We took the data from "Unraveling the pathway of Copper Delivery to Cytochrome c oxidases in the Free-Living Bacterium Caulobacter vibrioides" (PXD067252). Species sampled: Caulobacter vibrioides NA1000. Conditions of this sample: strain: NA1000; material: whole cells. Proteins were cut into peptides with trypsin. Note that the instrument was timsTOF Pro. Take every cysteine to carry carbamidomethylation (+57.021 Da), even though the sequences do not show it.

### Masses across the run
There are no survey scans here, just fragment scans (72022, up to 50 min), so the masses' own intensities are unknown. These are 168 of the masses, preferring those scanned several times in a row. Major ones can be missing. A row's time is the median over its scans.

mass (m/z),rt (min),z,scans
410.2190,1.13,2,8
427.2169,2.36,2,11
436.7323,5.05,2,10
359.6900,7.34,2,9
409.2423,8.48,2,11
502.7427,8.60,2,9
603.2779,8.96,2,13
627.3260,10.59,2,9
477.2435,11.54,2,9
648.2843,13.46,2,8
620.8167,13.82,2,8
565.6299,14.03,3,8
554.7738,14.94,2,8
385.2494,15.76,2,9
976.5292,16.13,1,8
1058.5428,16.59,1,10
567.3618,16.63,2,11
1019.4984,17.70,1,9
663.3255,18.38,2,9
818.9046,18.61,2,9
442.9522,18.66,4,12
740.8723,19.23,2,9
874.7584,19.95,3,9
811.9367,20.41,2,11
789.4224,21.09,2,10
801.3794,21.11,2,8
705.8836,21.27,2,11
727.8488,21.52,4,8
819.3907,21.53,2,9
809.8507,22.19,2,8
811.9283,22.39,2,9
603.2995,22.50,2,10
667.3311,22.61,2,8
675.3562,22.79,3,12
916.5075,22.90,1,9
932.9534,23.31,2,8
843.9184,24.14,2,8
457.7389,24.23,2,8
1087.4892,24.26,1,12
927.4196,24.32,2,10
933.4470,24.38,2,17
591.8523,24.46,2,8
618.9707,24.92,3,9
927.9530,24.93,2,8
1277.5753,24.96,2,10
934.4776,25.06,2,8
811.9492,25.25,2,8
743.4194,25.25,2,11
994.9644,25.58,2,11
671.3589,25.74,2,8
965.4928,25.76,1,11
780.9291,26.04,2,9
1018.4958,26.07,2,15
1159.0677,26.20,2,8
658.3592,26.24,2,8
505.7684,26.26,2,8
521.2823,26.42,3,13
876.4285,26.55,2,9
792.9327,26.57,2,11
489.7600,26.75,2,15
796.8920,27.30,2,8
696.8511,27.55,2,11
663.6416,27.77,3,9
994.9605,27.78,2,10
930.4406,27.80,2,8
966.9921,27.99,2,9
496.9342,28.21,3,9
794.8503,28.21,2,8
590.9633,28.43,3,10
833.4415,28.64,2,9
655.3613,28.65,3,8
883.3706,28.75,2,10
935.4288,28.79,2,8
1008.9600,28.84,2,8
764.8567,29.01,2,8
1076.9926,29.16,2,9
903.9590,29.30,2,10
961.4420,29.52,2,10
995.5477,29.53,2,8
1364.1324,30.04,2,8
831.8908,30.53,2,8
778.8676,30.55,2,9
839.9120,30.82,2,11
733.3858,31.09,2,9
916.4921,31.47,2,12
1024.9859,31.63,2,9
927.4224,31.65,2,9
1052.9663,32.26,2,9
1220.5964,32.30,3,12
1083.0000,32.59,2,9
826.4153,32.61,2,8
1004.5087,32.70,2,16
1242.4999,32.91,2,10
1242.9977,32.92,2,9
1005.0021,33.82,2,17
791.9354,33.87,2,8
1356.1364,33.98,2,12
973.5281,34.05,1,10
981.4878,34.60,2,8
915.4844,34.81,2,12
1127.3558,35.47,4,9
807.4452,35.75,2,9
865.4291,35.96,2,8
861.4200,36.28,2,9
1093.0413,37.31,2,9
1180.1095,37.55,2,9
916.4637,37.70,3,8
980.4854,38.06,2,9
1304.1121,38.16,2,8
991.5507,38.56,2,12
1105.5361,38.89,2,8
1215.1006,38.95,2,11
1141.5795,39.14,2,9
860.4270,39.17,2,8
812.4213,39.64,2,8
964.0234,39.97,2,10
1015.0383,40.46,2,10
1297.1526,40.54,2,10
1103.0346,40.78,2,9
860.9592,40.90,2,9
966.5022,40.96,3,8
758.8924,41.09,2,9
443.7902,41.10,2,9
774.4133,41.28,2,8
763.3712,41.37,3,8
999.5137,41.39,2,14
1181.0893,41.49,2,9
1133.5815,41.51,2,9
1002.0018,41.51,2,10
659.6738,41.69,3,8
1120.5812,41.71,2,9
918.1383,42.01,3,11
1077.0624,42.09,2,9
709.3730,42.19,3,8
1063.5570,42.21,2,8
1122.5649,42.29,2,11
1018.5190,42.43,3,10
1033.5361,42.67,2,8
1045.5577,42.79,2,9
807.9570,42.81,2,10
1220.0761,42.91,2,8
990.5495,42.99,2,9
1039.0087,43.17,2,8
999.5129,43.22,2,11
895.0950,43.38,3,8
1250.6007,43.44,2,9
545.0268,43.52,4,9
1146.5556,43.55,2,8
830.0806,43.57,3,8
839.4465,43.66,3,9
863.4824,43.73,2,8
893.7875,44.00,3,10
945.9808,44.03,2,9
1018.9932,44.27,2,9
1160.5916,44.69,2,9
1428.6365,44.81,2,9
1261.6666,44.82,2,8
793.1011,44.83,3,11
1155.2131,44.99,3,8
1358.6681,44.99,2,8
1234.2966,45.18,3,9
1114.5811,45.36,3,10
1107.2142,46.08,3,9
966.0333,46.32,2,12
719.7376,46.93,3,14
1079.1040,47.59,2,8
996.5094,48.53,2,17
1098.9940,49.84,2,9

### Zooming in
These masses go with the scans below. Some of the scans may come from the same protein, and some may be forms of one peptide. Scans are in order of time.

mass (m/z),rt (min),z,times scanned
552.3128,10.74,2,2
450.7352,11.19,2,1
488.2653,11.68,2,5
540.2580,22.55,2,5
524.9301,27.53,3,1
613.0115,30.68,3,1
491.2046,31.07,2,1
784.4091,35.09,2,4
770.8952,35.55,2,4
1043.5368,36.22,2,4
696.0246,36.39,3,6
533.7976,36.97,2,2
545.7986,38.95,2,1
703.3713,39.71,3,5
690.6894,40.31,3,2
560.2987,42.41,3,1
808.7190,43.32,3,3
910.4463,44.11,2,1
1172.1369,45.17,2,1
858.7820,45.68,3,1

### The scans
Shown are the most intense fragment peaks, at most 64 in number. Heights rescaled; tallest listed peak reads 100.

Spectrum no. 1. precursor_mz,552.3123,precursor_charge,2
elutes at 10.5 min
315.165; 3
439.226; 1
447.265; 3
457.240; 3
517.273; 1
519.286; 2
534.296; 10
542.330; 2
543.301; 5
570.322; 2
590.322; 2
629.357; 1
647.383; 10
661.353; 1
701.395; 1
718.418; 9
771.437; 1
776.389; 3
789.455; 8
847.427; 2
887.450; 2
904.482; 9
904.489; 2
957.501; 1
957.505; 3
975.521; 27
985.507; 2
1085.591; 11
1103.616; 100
Leading candidate: KADAALSSGRK, very high
From: Small ribosomal subunit protein uS19 (rpsS, B8H4D8)
Labelled peaks: 1103.62: parent | 975.52: y10 | 534.30: y5 | 647.38: y6 | 904.48: y9 | 718.42: y7 | 789.46: y8 | 543.30: parent-H2O(2+) | 315.17: b3 | 957.51: b10 | 457.24: b5 | 447.27: y4 | 570.32: b6 | 542.33: a6 | 887.45: y9-NH3 | 701.40: y7-NH3 | 517.27: y5-NH3 | 771.44: y8-H2O | 439.23: b5-H2O

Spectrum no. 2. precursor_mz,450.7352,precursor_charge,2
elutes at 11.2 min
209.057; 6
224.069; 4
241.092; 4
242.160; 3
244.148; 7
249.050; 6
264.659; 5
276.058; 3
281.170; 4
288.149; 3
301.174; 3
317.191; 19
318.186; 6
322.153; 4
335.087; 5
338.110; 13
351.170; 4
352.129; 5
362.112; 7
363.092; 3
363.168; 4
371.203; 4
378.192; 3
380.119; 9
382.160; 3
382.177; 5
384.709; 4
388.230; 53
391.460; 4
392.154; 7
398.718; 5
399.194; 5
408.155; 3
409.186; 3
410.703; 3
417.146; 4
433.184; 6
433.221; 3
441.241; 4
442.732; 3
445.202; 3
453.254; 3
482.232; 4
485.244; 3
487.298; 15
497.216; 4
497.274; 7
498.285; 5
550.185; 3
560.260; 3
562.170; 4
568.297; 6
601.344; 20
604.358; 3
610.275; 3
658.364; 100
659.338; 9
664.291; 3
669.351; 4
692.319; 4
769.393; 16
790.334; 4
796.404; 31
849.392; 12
Leading candidate: NQGNVAAAR, very high
From: Nickel-cobalt-cadmium resistance protein NccC (CCNA_02806, A0A0H3CA14)
Labelled peaks: 658.36: y7 | 388.23: y4 | 601.34: y6 | 317.19: y3 | 769.39: y8-NH3 | 487.30: y5 | 244.15: y5(2+) | 371.20: y4-NH3 | 301.17: y6(2+)

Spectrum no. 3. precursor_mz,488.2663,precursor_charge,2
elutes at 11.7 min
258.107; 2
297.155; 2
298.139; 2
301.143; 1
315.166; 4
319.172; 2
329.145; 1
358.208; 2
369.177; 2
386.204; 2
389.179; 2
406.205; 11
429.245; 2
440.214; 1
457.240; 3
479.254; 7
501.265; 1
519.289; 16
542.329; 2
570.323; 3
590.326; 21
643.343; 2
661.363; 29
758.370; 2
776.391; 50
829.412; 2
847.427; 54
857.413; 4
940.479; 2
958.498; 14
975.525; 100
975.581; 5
Relative to scan 1, this peptide measures about 128.09 Da lighter. Shared peaks include scan 1's b3, b5 and b6. Shifted by that mass: that scan's y4 to 319.17 (y3 here), y5 to 406.21 (y4 here), y6 to 519.29 (y5 here), y7 to 590.33 (y6 here), y8 to 661.36 (y7 here).
Leading candidate: KADAALSSGR, very high
From: Small ribosomal subunit protein uS19 (rpsS, B8H4D8)
Labelled peaks: 975.53: parent | 847.43: y9 | 776.39: y8 | 661.36: y7 | 590.33: y6 | 519.29: y5 | 406.21: y4 | 315.17: b3 | 457.24: b5 | 570.32: b6 | 386.20: b4 | 389.18: y4-NH3 | 829.41: y9-H2O | 319.17: y3 | 429.25: a5 | 258.11: internal-ADA | 298.14: b3-NH3 | 542.33: a6 | 297.16: b3-H2O | 358.21: a4 | 369.18: b4-NH3 | 440.21: b5-NH3 | 329.15: internal-ADAA

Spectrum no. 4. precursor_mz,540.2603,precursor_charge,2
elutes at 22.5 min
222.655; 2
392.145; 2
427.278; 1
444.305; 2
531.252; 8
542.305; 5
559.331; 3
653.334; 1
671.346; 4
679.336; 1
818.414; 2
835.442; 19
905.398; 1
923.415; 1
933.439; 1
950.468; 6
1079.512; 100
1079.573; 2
Leading candidate: EDFEDLRR, very high
From: CsgG-related curli protein (CCNA_01766, A0A0H3C7C9)
Labelled peaks: 1079.51: parent | 835.44: y6 | 531.25: parent-H2O(2+) | 950.47: y7 | 542.31: y4-NH3 | 671.35: y5-NH3 | 559.33: y4 | 444.31: y3 | 392.15: b3 | 818.41: y6-NH3 | 905.40: b7 | 427.28: y3-NH3 | 933.44: y7-NH3

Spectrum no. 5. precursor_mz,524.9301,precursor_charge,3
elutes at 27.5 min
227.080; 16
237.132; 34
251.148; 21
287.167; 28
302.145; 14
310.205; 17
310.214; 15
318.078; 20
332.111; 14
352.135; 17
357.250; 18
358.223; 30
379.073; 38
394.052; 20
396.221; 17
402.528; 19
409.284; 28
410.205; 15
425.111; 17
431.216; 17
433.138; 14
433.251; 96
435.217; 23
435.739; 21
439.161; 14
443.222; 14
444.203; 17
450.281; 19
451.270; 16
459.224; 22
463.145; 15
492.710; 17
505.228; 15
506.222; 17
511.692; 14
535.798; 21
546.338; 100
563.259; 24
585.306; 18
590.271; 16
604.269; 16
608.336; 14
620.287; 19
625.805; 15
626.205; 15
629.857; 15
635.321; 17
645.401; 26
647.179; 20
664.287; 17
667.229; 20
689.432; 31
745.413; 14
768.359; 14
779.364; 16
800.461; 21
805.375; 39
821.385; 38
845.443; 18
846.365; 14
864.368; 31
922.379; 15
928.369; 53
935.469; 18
Leading candidate: HVPVLVSEDM[Oxidation]VGM[Oxidation]K, high
From: Small ribosomal subunit protein uS19 (rpsS, B8H4D8)
Labelled peaks: 546.34: b5 | 433.25: b4 | 928.37: y8 | 237.13: b2 | 864.37: y8-CH4SO | 287.17: y3-CH4SO | 645.40: b6 | 620.29: y11(2+)

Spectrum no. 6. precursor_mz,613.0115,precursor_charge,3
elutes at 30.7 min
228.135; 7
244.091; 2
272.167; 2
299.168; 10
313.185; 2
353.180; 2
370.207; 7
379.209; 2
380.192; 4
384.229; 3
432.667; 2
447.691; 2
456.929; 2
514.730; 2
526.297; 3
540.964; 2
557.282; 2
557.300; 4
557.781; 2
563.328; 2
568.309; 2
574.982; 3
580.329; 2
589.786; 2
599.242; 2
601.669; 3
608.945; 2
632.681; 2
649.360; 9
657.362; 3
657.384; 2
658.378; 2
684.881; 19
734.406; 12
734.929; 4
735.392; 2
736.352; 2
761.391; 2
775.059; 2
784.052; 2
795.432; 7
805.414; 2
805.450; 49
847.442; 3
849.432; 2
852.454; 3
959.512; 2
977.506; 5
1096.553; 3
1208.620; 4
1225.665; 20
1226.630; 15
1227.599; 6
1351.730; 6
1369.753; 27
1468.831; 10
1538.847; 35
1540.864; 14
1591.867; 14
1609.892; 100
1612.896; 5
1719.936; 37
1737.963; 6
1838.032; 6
Leading candidate: VQAAVAALHYRPNISAR, very high
From: LacI-family transcriptional regulator (CCNA_02132, A0A0H3C9V7)
Labelled peaks: 1609.89: y15 | 805.45: y15(2+) | 1719.94: y16-H2O | 1538.85: y14 | 684.88: y12(2+) | 1591.87: b15 | 734.41: y13(2+) | 299.17: b3 | 649.36: y11(2+) | 228.14: b2 | 370.21: b4 | 1737.96: y16 | 1351.73: y12-NH3 | 557.30: y9(2+) | 1096.55: y9-NH3 | 657.36: y6 | 313.19: internal-AAVA | 959.51: y8-NH3 | 353.18: b4-NH3

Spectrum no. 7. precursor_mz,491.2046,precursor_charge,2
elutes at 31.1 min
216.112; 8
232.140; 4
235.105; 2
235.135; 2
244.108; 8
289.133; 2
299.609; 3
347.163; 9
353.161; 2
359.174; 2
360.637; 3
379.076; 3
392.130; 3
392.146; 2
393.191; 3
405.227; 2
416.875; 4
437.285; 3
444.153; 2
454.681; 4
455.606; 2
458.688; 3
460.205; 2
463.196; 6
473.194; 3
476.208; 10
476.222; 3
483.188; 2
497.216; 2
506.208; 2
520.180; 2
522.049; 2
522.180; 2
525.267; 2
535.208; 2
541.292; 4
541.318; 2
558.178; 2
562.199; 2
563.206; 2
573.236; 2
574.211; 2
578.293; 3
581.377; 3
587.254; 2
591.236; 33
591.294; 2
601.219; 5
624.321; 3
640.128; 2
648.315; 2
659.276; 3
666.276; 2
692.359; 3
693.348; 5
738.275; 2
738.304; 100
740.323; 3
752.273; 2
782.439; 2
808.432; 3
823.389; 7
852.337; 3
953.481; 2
Leading candidate: GWFDEDGR, very high
From: Arginine N-succinyltransferase, beta chain (CCNA_01678, A0A0H3CA03)
Labelled peaks: 738.30: y6 | 591.24: y5 | 476.21: y4 | 347.16: y3 | 244.11: b2 | 216.11: a2 | 232.14: y2 | 392.15: internal-FDE | 574.21: y5-NH3 | 506.21: b4

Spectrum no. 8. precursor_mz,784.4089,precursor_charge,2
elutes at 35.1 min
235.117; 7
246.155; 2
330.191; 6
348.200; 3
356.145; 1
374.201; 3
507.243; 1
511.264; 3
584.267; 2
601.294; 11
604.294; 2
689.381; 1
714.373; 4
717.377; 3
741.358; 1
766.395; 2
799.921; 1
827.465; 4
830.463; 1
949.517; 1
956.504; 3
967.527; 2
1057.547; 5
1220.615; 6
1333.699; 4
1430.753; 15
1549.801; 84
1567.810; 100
Leading candidate: HPIYTELLPEEAR, very high
From: Arginine N-succinyltransferase, beta chain (CCNA_01678, A0A0H3CA03)
Labelled peaks: 1567.81: parent | 1430.75: y12 | 601.29: y5 | 235.12: b2 | 1220.62: y10 | 330.19: b3-H2O | 1057.55: y9 | 1333.70: y11 | 714.37: y6 | 827.47: y7 | 717.38: internal-PIYTEL | 348.20: b3 | 511.26: b4 | 956.50: y8 | 584.27: y5-NH3 | 967.53: b8 | 246.16: y2 | 604.29: internal-PIYTE | 741.36: b6 | 356.15: internal-PEE | 949.52: b8-H2O | 507.24: internal-IYTE

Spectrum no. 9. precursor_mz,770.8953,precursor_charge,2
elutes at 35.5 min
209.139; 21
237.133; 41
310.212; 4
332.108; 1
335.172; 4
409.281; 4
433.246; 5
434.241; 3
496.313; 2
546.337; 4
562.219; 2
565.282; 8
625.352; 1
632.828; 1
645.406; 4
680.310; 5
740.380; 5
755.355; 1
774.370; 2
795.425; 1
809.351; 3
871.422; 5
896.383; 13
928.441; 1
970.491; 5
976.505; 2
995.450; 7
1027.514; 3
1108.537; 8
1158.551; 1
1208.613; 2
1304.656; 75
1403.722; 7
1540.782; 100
Compared with scan 5, this peptide measures about 31.99 Da lighter. Recurring here: that scan's b2, b5 and b6. Shifted by that mass: that scan's y8 to 896.38.
Leading candidate: HVPVLVSEDMVGMK, very high
From: Small ribosomal subunit protein uS19 (rpsS, B8H4D8)
Labelled peaks: 1540.78: parent | 1304.66: y12 | 237.13: b2 | 209.14: a2 | 896.38: y8 | 565.28: y5 | 1108.54: y10 | 1403.72: y13 | 995.45: y9 | 680.31: y6 | 310.21: internal-PVL | 645.41: b6 | 546.34: b5 | 335.17: y3 | 409.28: internal-VPVL | 809.35: y7 | 434.24: y4 | 976.51: b9 | 496.31: internal-PVLVS | 332.11: internal-SED | 625.35: internal-PVLVSE

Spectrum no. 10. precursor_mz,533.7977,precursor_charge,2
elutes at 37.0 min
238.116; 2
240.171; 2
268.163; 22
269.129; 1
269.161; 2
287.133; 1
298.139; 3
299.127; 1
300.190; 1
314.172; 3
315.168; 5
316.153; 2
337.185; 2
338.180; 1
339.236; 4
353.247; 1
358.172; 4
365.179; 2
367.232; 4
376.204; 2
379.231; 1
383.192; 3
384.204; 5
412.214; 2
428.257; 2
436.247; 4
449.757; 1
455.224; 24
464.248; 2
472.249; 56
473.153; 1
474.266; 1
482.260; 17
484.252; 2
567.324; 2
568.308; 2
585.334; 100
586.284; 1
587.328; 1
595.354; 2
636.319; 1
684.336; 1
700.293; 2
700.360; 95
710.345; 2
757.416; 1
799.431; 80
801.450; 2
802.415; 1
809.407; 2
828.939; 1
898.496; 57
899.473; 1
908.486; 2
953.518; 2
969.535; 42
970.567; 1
Leading candidate: PAVVDIPAER, very high
From: 2-dehydropantoate 2-reductase (CC_0261, Q9ABG6)
Labelled peaks: 585.33: y5 | 700.36: y6 | 799.43: y7 | 898.50: y8 | 472.25: y4 | 969.54: y9 | 455.22: y4-NH3 | 268.16: b3 | 482.26: b5 | 339.24: a4 | 358.17: y3-NH3 | 367.23: b4 | 298.14: internal-PAE | 314.17: internal-VVD | 240.17: a3 | 568.31: y5-NH3 | 567.32: y5-H2O | 464.25: b5-H2O | 287.13: y2-NH3 | 449.76: y8(2+)

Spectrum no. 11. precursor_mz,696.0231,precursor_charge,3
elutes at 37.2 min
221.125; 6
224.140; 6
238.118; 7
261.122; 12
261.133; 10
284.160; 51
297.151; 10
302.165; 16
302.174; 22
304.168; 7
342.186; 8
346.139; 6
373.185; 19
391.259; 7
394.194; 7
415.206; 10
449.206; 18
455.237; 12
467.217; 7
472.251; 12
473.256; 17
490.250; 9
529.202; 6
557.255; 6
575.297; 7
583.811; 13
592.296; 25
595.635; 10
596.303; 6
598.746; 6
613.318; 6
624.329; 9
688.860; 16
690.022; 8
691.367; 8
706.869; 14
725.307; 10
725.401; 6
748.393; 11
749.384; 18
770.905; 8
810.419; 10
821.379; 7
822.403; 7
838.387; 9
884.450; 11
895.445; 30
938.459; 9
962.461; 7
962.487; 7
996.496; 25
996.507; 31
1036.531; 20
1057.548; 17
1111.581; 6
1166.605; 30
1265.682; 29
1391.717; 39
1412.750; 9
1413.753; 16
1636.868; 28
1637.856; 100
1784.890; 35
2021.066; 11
Leading candidate: STIM[Oxidation]PQFVGLTFGVHNGHK, very high
From: Small ribosomal subunit protein uS19 (rpsS, B8H4D8)
Labelled peaks: 1637.86: y15 | 284.16: b3-H2O | 1784.89: y16 | 895.45: y8 | 1166.61: y11 | 1265.68: y12 | 592.30: y5 | 996.50: y9 | 302.17: b3 | 373.19: internal-PQF | 449.21: b4 | 1413.75: y13 M+1 | 706.87: y13(2+) | 583.81: y11(2+) | 455.24: y4 | 748.39: y7 | 884.45: y16-NH3(2+) | 810.42: y15-H2O(2+) | 595.64: y16(3+) | 1412.75: y13 | 490.25: y9-NH3(2+) | 624.33: y12-H2O(2+) | 691.37: y6 | 690.02: parent-H2O(3+) | 770.91: y14(2+) | 304.17: internal-FVG | 575.30: y11-NH3(2+) | 821.38: b7

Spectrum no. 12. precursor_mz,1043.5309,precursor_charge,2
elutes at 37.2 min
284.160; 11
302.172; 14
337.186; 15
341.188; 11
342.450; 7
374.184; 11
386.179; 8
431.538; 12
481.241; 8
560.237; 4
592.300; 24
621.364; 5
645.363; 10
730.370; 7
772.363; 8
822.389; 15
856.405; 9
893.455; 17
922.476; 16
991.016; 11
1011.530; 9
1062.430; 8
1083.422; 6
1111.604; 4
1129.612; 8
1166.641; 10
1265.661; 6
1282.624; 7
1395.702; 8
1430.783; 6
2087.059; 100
The same neutral mass as scan 11, at another charge and at about the same time. The peaks in common include that scan's b3, y5 and y12.
Leading candidate: STIM[Oxidation]PQFVGLTFGVHNGHK, high
From: Small ribosomal subunit protein uS19 (rpsS, B8H4D8)
Labelled peaks: 592.30: y5 | 302.17: b3 | 284.16: b3-H2O | 341.19: y3 | 991.02: y18-H2O(2+) | 1011.53: parent-CH4SO(2+) | 1395.70: b13 | 1265.66: y12

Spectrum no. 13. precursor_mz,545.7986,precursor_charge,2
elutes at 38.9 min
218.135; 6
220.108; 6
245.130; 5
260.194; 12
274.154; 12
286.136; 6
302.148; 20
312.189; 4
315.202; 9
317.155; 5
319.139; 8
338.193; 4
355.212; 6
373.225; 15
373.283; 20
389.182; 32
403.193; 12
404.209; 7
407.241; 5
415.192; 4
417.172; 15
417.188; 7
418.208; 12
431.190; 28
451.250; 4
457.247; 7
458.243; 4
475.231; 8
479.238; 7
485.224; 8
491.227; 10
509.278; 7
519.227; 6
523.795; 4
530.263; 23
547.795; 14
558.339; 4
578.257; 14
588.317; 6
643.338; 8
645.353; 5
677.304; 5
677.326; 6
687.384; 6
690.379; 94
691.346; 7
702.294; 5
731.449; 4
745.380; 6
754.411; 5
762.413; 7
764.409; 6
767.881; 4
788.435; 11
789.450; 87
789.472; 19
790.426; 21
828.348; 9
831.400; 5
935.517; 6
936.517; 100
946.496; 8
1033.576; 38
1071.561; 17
Leading candidate: GPFVD[Dehydrated]GYLLK, high
From: Small ribosomal subunit protein uS19 (rpsS, B8H4D8)
Labelled peaks: 936.52: y8 | 690.38: y6 | 789.45: y7 | 1033.58: y9 | 431.19: internal-D[Dehydrated]GYL | 302.15: b3 | 373.28: y3 | 417.17: internal-VD[Dehydrated]GY | 260.19: y2 | 274.15: a3 | 245.13: internal-PF | 831.40: b8

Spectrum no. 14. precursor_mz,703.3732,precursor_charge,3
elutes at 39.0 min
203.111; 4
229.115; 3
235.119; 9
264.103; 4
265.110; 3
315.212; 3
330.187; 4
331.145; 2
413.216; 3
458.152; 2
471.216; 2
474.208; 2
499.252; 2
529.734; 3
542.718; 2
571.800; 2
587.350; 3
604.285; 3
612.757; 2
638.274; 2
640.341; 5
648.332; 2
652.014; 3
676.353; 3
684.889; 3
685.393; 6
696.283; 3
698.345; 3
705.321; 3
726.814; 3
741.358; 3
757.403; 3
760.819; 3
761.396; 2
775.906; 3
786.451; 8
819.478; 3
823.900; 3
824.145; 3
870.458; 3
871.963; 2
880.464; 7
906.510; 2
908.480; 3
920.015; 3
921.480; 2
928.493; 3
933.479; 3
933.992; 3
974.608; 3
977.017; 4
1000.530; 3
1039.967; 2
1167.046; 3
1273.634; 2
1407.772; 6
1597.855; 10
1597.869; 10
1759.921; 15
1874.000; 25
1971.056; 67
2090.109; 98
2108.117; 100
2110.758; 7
Against scan 8, the neutral mass is about 540.29 Da heavier. Recurring here: scan 8's b2 and b6. Moved by the same mass: that scan's y2 to 786.45 (y7 here), y9 to 1597.86 (y14 here), y11 to 1874.00 (y16 here), y12 to 1971.06 (y17 here).
Leading candidate: HPIYTELLPEEARDVIGR, high
From: Arginine N-succinyltransferase, beta chain (CCNA_01678, A0A0H3CA03)
Labelled peaks: 2108.12: parent | 1971.06: y17 | 1874.00: y16 | 1597.86: y14 | 235.12: b2 | 786.45: y7 | 977.02: y17-H2O(2+) | 741.36: b6 | 928.49: y16-H2O(2+) | 871.96: y15-H2O(2+)

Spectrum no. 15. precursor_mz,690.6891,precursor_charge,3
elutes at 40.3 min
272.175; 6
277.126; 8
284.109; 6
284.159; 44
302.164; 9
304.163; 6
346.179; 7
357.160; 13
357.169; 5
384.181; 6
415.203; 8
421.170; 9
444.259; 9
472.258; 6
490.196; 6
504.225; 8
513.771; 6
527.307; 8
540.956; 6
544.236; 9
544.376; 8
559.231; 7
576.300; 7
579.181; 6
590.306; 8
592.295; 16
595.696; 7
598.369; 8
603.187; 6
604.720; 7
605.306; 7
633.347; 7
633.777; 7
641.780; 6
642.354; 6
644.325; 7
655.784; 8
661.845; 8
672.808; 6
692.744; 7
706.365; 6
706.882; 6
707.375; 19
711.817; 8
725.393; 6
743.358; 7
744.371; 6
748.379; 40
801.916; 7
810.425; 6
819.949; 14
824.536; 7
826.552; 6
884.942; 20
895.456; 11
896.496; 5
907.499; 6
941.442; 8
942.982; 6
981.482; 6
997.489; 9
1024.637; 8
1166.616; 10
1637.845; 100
Compared with scan 11, this peptide measures about 16.00 Da lighter. Recurring here: scan 11's y5, y7, y8, y11, y13(2+) and y15. Moved by the same mass, divided by the ion's charge: that scan's y16(3+) to 590.31.
Leading candidate: STIMPQFVGLTFGVHNGHK, very high
From: Small ribosomal subunit protein uS19 (rpsS, B8H4D8)
Labelled peaks: 1637.85: y15 | 284.16: b3-H2O | 748.38: y7 | 884.94: y16(2+) | 592.30: y5 | 357.16: internal-MPQ | 895.46: y8 | 1166.62: y11 | 504.23: internal-MPQF | 415.20: b4-H2O | 590.31: y16(3+) | 633.35: y12(2+) | 346.18: y6(2+) | 706.88: y13(2+) | 810.43: y15-H2O(2+) | 472.26: internal-PQFV | 304.16: internal-FVG

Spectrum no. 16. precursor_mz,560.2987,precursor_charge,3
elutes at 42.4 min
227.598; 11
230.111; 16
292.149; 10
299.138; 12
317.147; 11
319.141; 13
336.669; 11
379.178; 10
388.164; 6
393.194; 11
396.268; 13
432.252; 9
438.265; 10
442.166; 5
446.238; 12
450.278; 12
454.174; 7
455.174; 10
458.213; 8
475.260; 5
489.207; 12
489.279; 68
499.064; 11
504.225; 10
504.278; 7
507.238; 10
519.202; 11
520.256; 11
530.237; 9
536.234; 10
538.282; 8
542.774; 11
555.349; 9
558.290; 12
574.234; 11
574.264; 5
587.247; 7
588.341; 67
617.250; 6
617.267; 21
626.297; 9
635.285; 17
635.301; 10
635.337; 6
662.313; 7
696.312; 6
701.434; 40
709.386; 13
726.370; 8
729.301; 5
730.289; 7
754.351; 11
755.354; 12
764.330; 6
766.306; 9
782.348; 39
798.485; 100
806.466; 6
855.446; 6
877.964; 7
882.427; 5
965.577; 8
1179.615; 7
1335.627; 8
Leading candidate: TQSFGGGFVPLVGAVSR, very high
From: CsgG-related curli protein (CCNA_01766, A0A0H3C7C9)
Labelled peaks: 798.49: y8 | 489.28: y5 | 588.34: y6 | 701.43: y7 | 782.35: b8 | 617.27: b7-H2O | 635.29: b7 | 230.11: b2 | 319.14: internal-FGGG | 299.14: b3-H2O | 317.15: b3 | 754.35: a8 | 432.25: y4 | 764.33: b8-H2O

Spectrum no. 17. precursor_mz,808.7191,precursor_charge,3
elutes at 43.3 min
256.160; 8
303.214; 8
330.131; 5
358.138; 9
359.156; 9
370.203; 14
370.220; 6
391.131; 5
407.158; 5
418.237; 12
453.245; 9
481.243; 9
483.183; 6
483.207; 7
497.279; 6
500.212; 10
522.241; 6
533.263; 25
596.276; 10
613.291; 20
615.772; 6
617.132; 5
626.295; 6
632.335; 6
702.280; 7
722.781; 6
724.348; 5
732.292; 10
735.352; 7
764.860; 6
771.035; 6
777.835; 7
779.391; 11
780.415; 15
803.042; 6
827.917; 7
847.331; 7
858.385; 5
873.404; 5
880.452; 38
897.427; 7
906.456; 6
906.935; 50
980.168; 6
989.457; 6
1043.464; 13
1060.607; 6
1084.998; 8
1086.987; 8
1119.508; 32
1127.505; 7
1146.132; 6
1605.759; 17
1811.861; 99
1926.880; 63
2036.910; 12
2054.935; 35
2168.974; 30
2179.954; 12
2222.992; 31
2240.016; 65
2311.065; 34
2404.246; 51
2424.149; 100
Leading candidate: IAANQDPEGFWDSLTFVDDKR, very high
From: Photosystem II stability/assembly factor-like protein (CCNA_00534, A0A0H3C720)
Labelled peaks: 2424.15: parent | 1811.86: y15 | 2240.02: y19 | 1926.88: y16 | 880.45: y7 | 2054.94: y17 | 2311.07: y20 | 2222.99: y19-NH3 | 2168.97: y18 | 533.26: y4 | 613.29: b6 | 370.20: b4 | 1043.46: b10 | 2036.91: y17-H2O | 418.24: y3 | 779.39: y6 | 596.28: b6-NH3 | 732.29: internal-PEGFWD | 481.24: b5-NH3 | 359.16: internal-DDK | 1085.00: y18(2+) | 303.21: y2 | 897.43: y15-H2O(2+) | 632.34: y5 | 803.04: parent-NH3(3+) | 764.86: y12(2+) | 497.28: y8(2+) | 330.13: internal-VDD

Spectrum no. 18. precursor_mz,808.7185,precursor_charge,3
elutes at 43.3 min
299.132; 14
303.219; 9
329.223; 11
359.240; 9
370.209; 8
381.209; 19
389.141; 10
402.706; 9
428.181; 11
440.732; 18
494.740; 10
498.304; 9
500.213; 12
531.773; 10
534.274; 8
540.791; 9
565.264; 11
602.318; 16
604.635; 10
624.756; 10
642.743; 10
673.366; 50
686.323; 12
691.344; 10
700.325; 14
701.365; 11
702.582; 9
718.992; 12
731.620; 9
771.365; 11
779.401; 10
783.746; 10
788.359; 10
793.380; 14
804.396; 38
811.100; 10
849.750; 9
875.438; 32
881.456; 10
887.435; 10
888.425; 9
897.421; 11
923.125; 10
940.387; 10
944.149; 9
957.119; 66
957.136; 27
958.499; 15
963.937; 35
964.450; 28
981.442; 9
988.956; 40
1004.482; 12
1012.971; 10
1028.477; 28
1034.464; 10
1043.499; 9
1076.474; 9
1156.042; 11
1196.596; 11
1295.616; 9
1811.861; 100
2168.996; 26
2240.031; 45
The same precursor as scan 17 and at about the same time. The peaks in common include that scan's b4, y2, y6, y15, y18 and y19.
Leading candidate: IAANQDPEGFWDSLTFVDDKR, very high
From: Photosystem II stability/assembly factor-like protein (CCNA_00534, A0A0H3C720)
Labelled peaks: 1811.86: y15 | 2240.03: y19 | 963.94: y16(2+) | 2169.00: y18 | 440.73: y7(2+) | 793.38: y13(2+) | 897.42: y15-H2O(2+) | 1156.04: y20(2+) | 779.40: y6 | 691.34: y11(2+) | 1076.47: y18-NH3(2+) | 303.22: y2 | 1043.50: b10 | 540.79: y9(2+) | 370.21: b4

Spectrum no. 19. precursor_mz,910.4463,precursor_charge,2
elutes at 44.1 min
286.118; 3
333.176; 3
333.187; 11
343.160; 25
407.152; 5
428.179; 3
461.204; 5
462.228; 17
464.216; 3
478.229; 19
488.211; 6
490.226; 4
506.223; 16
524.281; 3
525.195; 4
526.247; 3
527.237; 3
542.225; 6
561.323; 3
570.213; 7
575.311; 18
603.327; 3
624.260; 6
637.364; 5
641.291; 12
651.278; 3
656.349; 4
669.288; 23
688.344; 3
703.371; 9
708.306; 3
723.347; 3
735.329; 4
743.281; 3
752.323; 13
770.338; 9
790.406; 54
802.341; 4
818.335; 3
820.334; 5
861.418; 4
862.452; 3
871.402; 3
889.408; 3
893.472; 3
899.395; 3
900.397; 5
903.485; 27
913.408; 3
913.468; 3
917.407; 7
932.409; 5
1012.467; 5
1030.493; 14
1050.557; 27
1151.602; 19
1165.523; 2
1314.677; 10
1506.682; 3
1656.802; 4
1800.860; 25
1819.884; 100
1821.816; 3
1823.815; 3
Leading candidate: VGADYYTFISQLETGR, very high
From: Helix-turn-helix transcriptional regulator (CCNA_01058, A0A0H3C777)
Labelled peaks: 1819.88: parent | 790.41: y7 | 903.49: y8 | 1050.56: y9 | 343.16: b4 | 669.29: b6 | 1151.60: y10 | 478.23: a5 | 575.31: y5 | 462.23: y4 | 506.22: b5 | 1030.49: b9 | 752.32: b7-H2O | 641.29: a6 | 333.19: y3 | 1314.68: y11 | 703.37: y6 | 770.34: b7 | 917.41: b8 | 488.21: b5-H2O | 407.15: internal-GADY | 1012.47: b9-H2O | 889.41: a8 | 428.18: internal-YYT | 651.28: b6-H2O | 899.40: b8-H2O

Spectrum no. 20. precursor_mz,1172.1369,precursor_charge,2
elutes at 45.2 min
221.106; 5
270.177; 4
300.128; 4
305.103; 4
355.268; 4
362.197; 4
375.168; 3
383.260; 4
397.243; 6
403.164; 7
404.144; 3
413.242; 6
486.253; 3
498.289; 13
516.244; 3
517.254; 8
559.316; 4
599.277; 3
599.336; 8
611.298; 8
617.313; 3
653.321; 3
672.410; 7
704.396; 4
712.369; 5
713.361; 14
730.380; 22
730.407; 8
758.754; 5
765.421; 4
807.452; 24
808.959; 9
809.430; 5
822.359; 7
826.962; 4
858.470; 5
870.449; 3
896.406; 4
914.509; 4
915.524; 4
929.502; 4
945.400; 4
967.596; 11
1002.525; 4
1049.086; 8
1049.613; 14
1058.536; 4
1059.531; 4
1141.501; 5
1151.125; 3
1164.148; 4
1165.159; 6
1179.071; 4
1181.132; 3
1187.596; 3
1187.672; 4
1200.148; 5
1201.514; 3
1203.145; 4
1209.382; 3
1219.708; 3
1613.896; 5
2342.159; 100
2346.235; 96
Leading candidate: MDGVILTPPLSDHPVVLAALER, high
From: LacI-family transcriptional regulator (CCNA_02132, A0A0H3C9V7)
Labelled peaks: 807.45: y15(2+) | 730.38: b7 | 967.60: y9 | 672.41: y6 | 403.16: b4 | 809.43: b8-H2O | 712.37: b7-H2O | 1613.90: y15 | 914.51: y17(2+) | 559.32: y5 | 375.17: a4 | 516.24: b5

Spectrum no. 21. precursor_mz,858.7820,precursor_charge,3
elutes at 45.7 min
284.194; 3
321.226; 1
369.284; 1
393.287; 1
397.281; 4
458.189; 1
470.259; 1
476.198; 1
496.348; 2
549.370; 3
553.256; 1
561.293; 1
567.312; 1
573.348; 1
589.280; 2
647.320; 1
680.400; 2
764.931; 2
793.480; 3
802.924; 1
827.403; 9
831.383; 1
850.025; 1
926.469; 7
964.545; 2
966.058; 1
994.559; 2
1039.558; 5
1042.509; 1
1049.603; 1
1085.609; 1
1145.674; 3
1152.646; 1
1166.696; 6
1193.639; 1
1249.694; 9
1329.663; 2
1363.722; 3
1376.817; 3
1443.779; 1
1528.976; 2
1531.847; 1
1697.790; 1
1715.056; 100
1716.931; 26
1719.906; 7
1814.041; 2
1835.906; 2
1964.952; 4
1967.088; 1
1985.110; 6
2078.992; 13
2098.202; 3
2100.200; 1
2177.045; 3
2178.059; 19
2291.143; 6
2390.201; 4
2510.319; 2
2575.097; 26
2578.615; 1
Leading candidate: ALVLVNECAGWSEVGSLFLRPEK, high
From: Arginine N-succinyltransferase, beta chain (CCNA_01678, A0A0H3CA03)
Labelled peaks: 2178.06: y19 | 2078.99: y18 | 2291.14: y20 | 397.28: b4 | 1964.95: y17 | 2390.20: y21 | 284.19: b3 | 1145.67: y10 | 1835.91: y16 | 496.35: b5 | 369.28: a4 | 802.92: y14(2+)
Likely also present: TSSEALGNATLPFGLALADKGLDALK/3 at m/z 858.46, with 476.20: b5 | 589.28: b6 | 831.38: b9 | 1814.04: y18 | 1985.11: y20

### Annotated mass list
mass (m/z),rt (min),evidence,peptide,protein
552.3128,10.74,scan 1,KADAALSSGRK,rpsS
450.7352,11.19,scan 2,NQGNVAAAR,Nickel-cobalt-cadmium resistance protein NccC (A0A0H3CA14)
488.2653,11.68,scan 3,KADAALSSGR,rpsS
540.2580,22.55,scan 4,EDFEDLRR,CsgG-related curli protein (A0A0H3C7C9)
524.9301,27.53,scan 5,HVPVLVSEDM[Oxidation]VGM[Oxidation]K,rpsS
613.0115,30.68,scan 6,VQAAVAALHYRPNISAR,LacI-family transcriptional regulator (A0A0H3C9V7)
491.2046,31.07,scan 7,GWFDEDGR,"Arginine N-succinyltransferase, beta chain (A0A0H3CA03)"
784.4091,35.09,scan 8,HPIYTELLPEEAR,"Arginine N-succinyltransferase, beta chain (A0A0H3CA03)"
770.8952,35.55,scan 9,HVPVLVSEDMVGMK,rpsS
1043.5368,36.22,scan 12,STIM[Oxidation]PQFVGLTFGVHNGHK,rpsS
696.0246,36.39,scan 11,STIM[Oxidation]PQFVGLTFGVHNGHK,rpsS
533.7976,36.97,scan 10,PAVVDIPAER,CC_0261
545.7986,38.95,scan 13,GPFVD[Dehydrated]GYLLK,rpsS
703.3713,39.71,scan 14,HPIYTELLPEEARDVIGR,"Arginine N-succinyltransferase, beta chain (A0A0H3CA03)"
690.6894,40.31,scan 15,STIMPQFVGLTFGVHNGHK,rpsS
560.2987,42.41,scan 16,TQSFGGGFVPLVGAVSR,CsgG-related curli protein (A0A0H3C7C9)
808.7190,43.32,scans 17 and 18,IAANQDPEGFWDSLTFVDDKR,Photosystem II stability/assembly factor-like protein (A0A0H3C720)
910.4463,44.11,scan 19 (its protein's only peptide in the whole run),VGADYYTFISQLETGR,Helix-turn-helix transcriptional regulator (A0A0H3C777) (rests on one peptide)
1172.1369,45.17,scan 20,MDGVILTPPLSDHPVVLAALER,LacI-family transcriptional regulator (A0A0H3C9V7)
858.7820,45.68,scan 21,ALVLVNECAGWSEVGSLFLRPEK,"Arginine N-succinyltransferase, beta chain (A0A0H3CA03)"

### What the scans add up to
- Scans 1, 3, 5, 9, 11, 12, 13 and 15: 5 peptides of Small ribosomal subunit protein uS19 (rpsS, B8H4D8). These scans cover residues 8-28 and 38-70 of its 92 residues.
- Scans 4 and 16: 2 peptides of CsgG-related curli protein (CCNA_01766, A0A0H3C7C9). These scans cover residues 113-120 and 151-167 of its 261 residues.
- Scans 6 and 20: 2 peptides of LacI-family transcriptional regulator (CCNA_02132, A0A0H3C9V7). These scans cover residues 39-55 and 119-140 of its 339 residues.
- Scans 7, 8, 14 and 21: 4 peptides of Arginine N-succinyltransferase, beta chain (CCNA_01678, A0A0H3CA03). These scans cover residues 109-131, 165-172 and 210-227 of its 334 residues.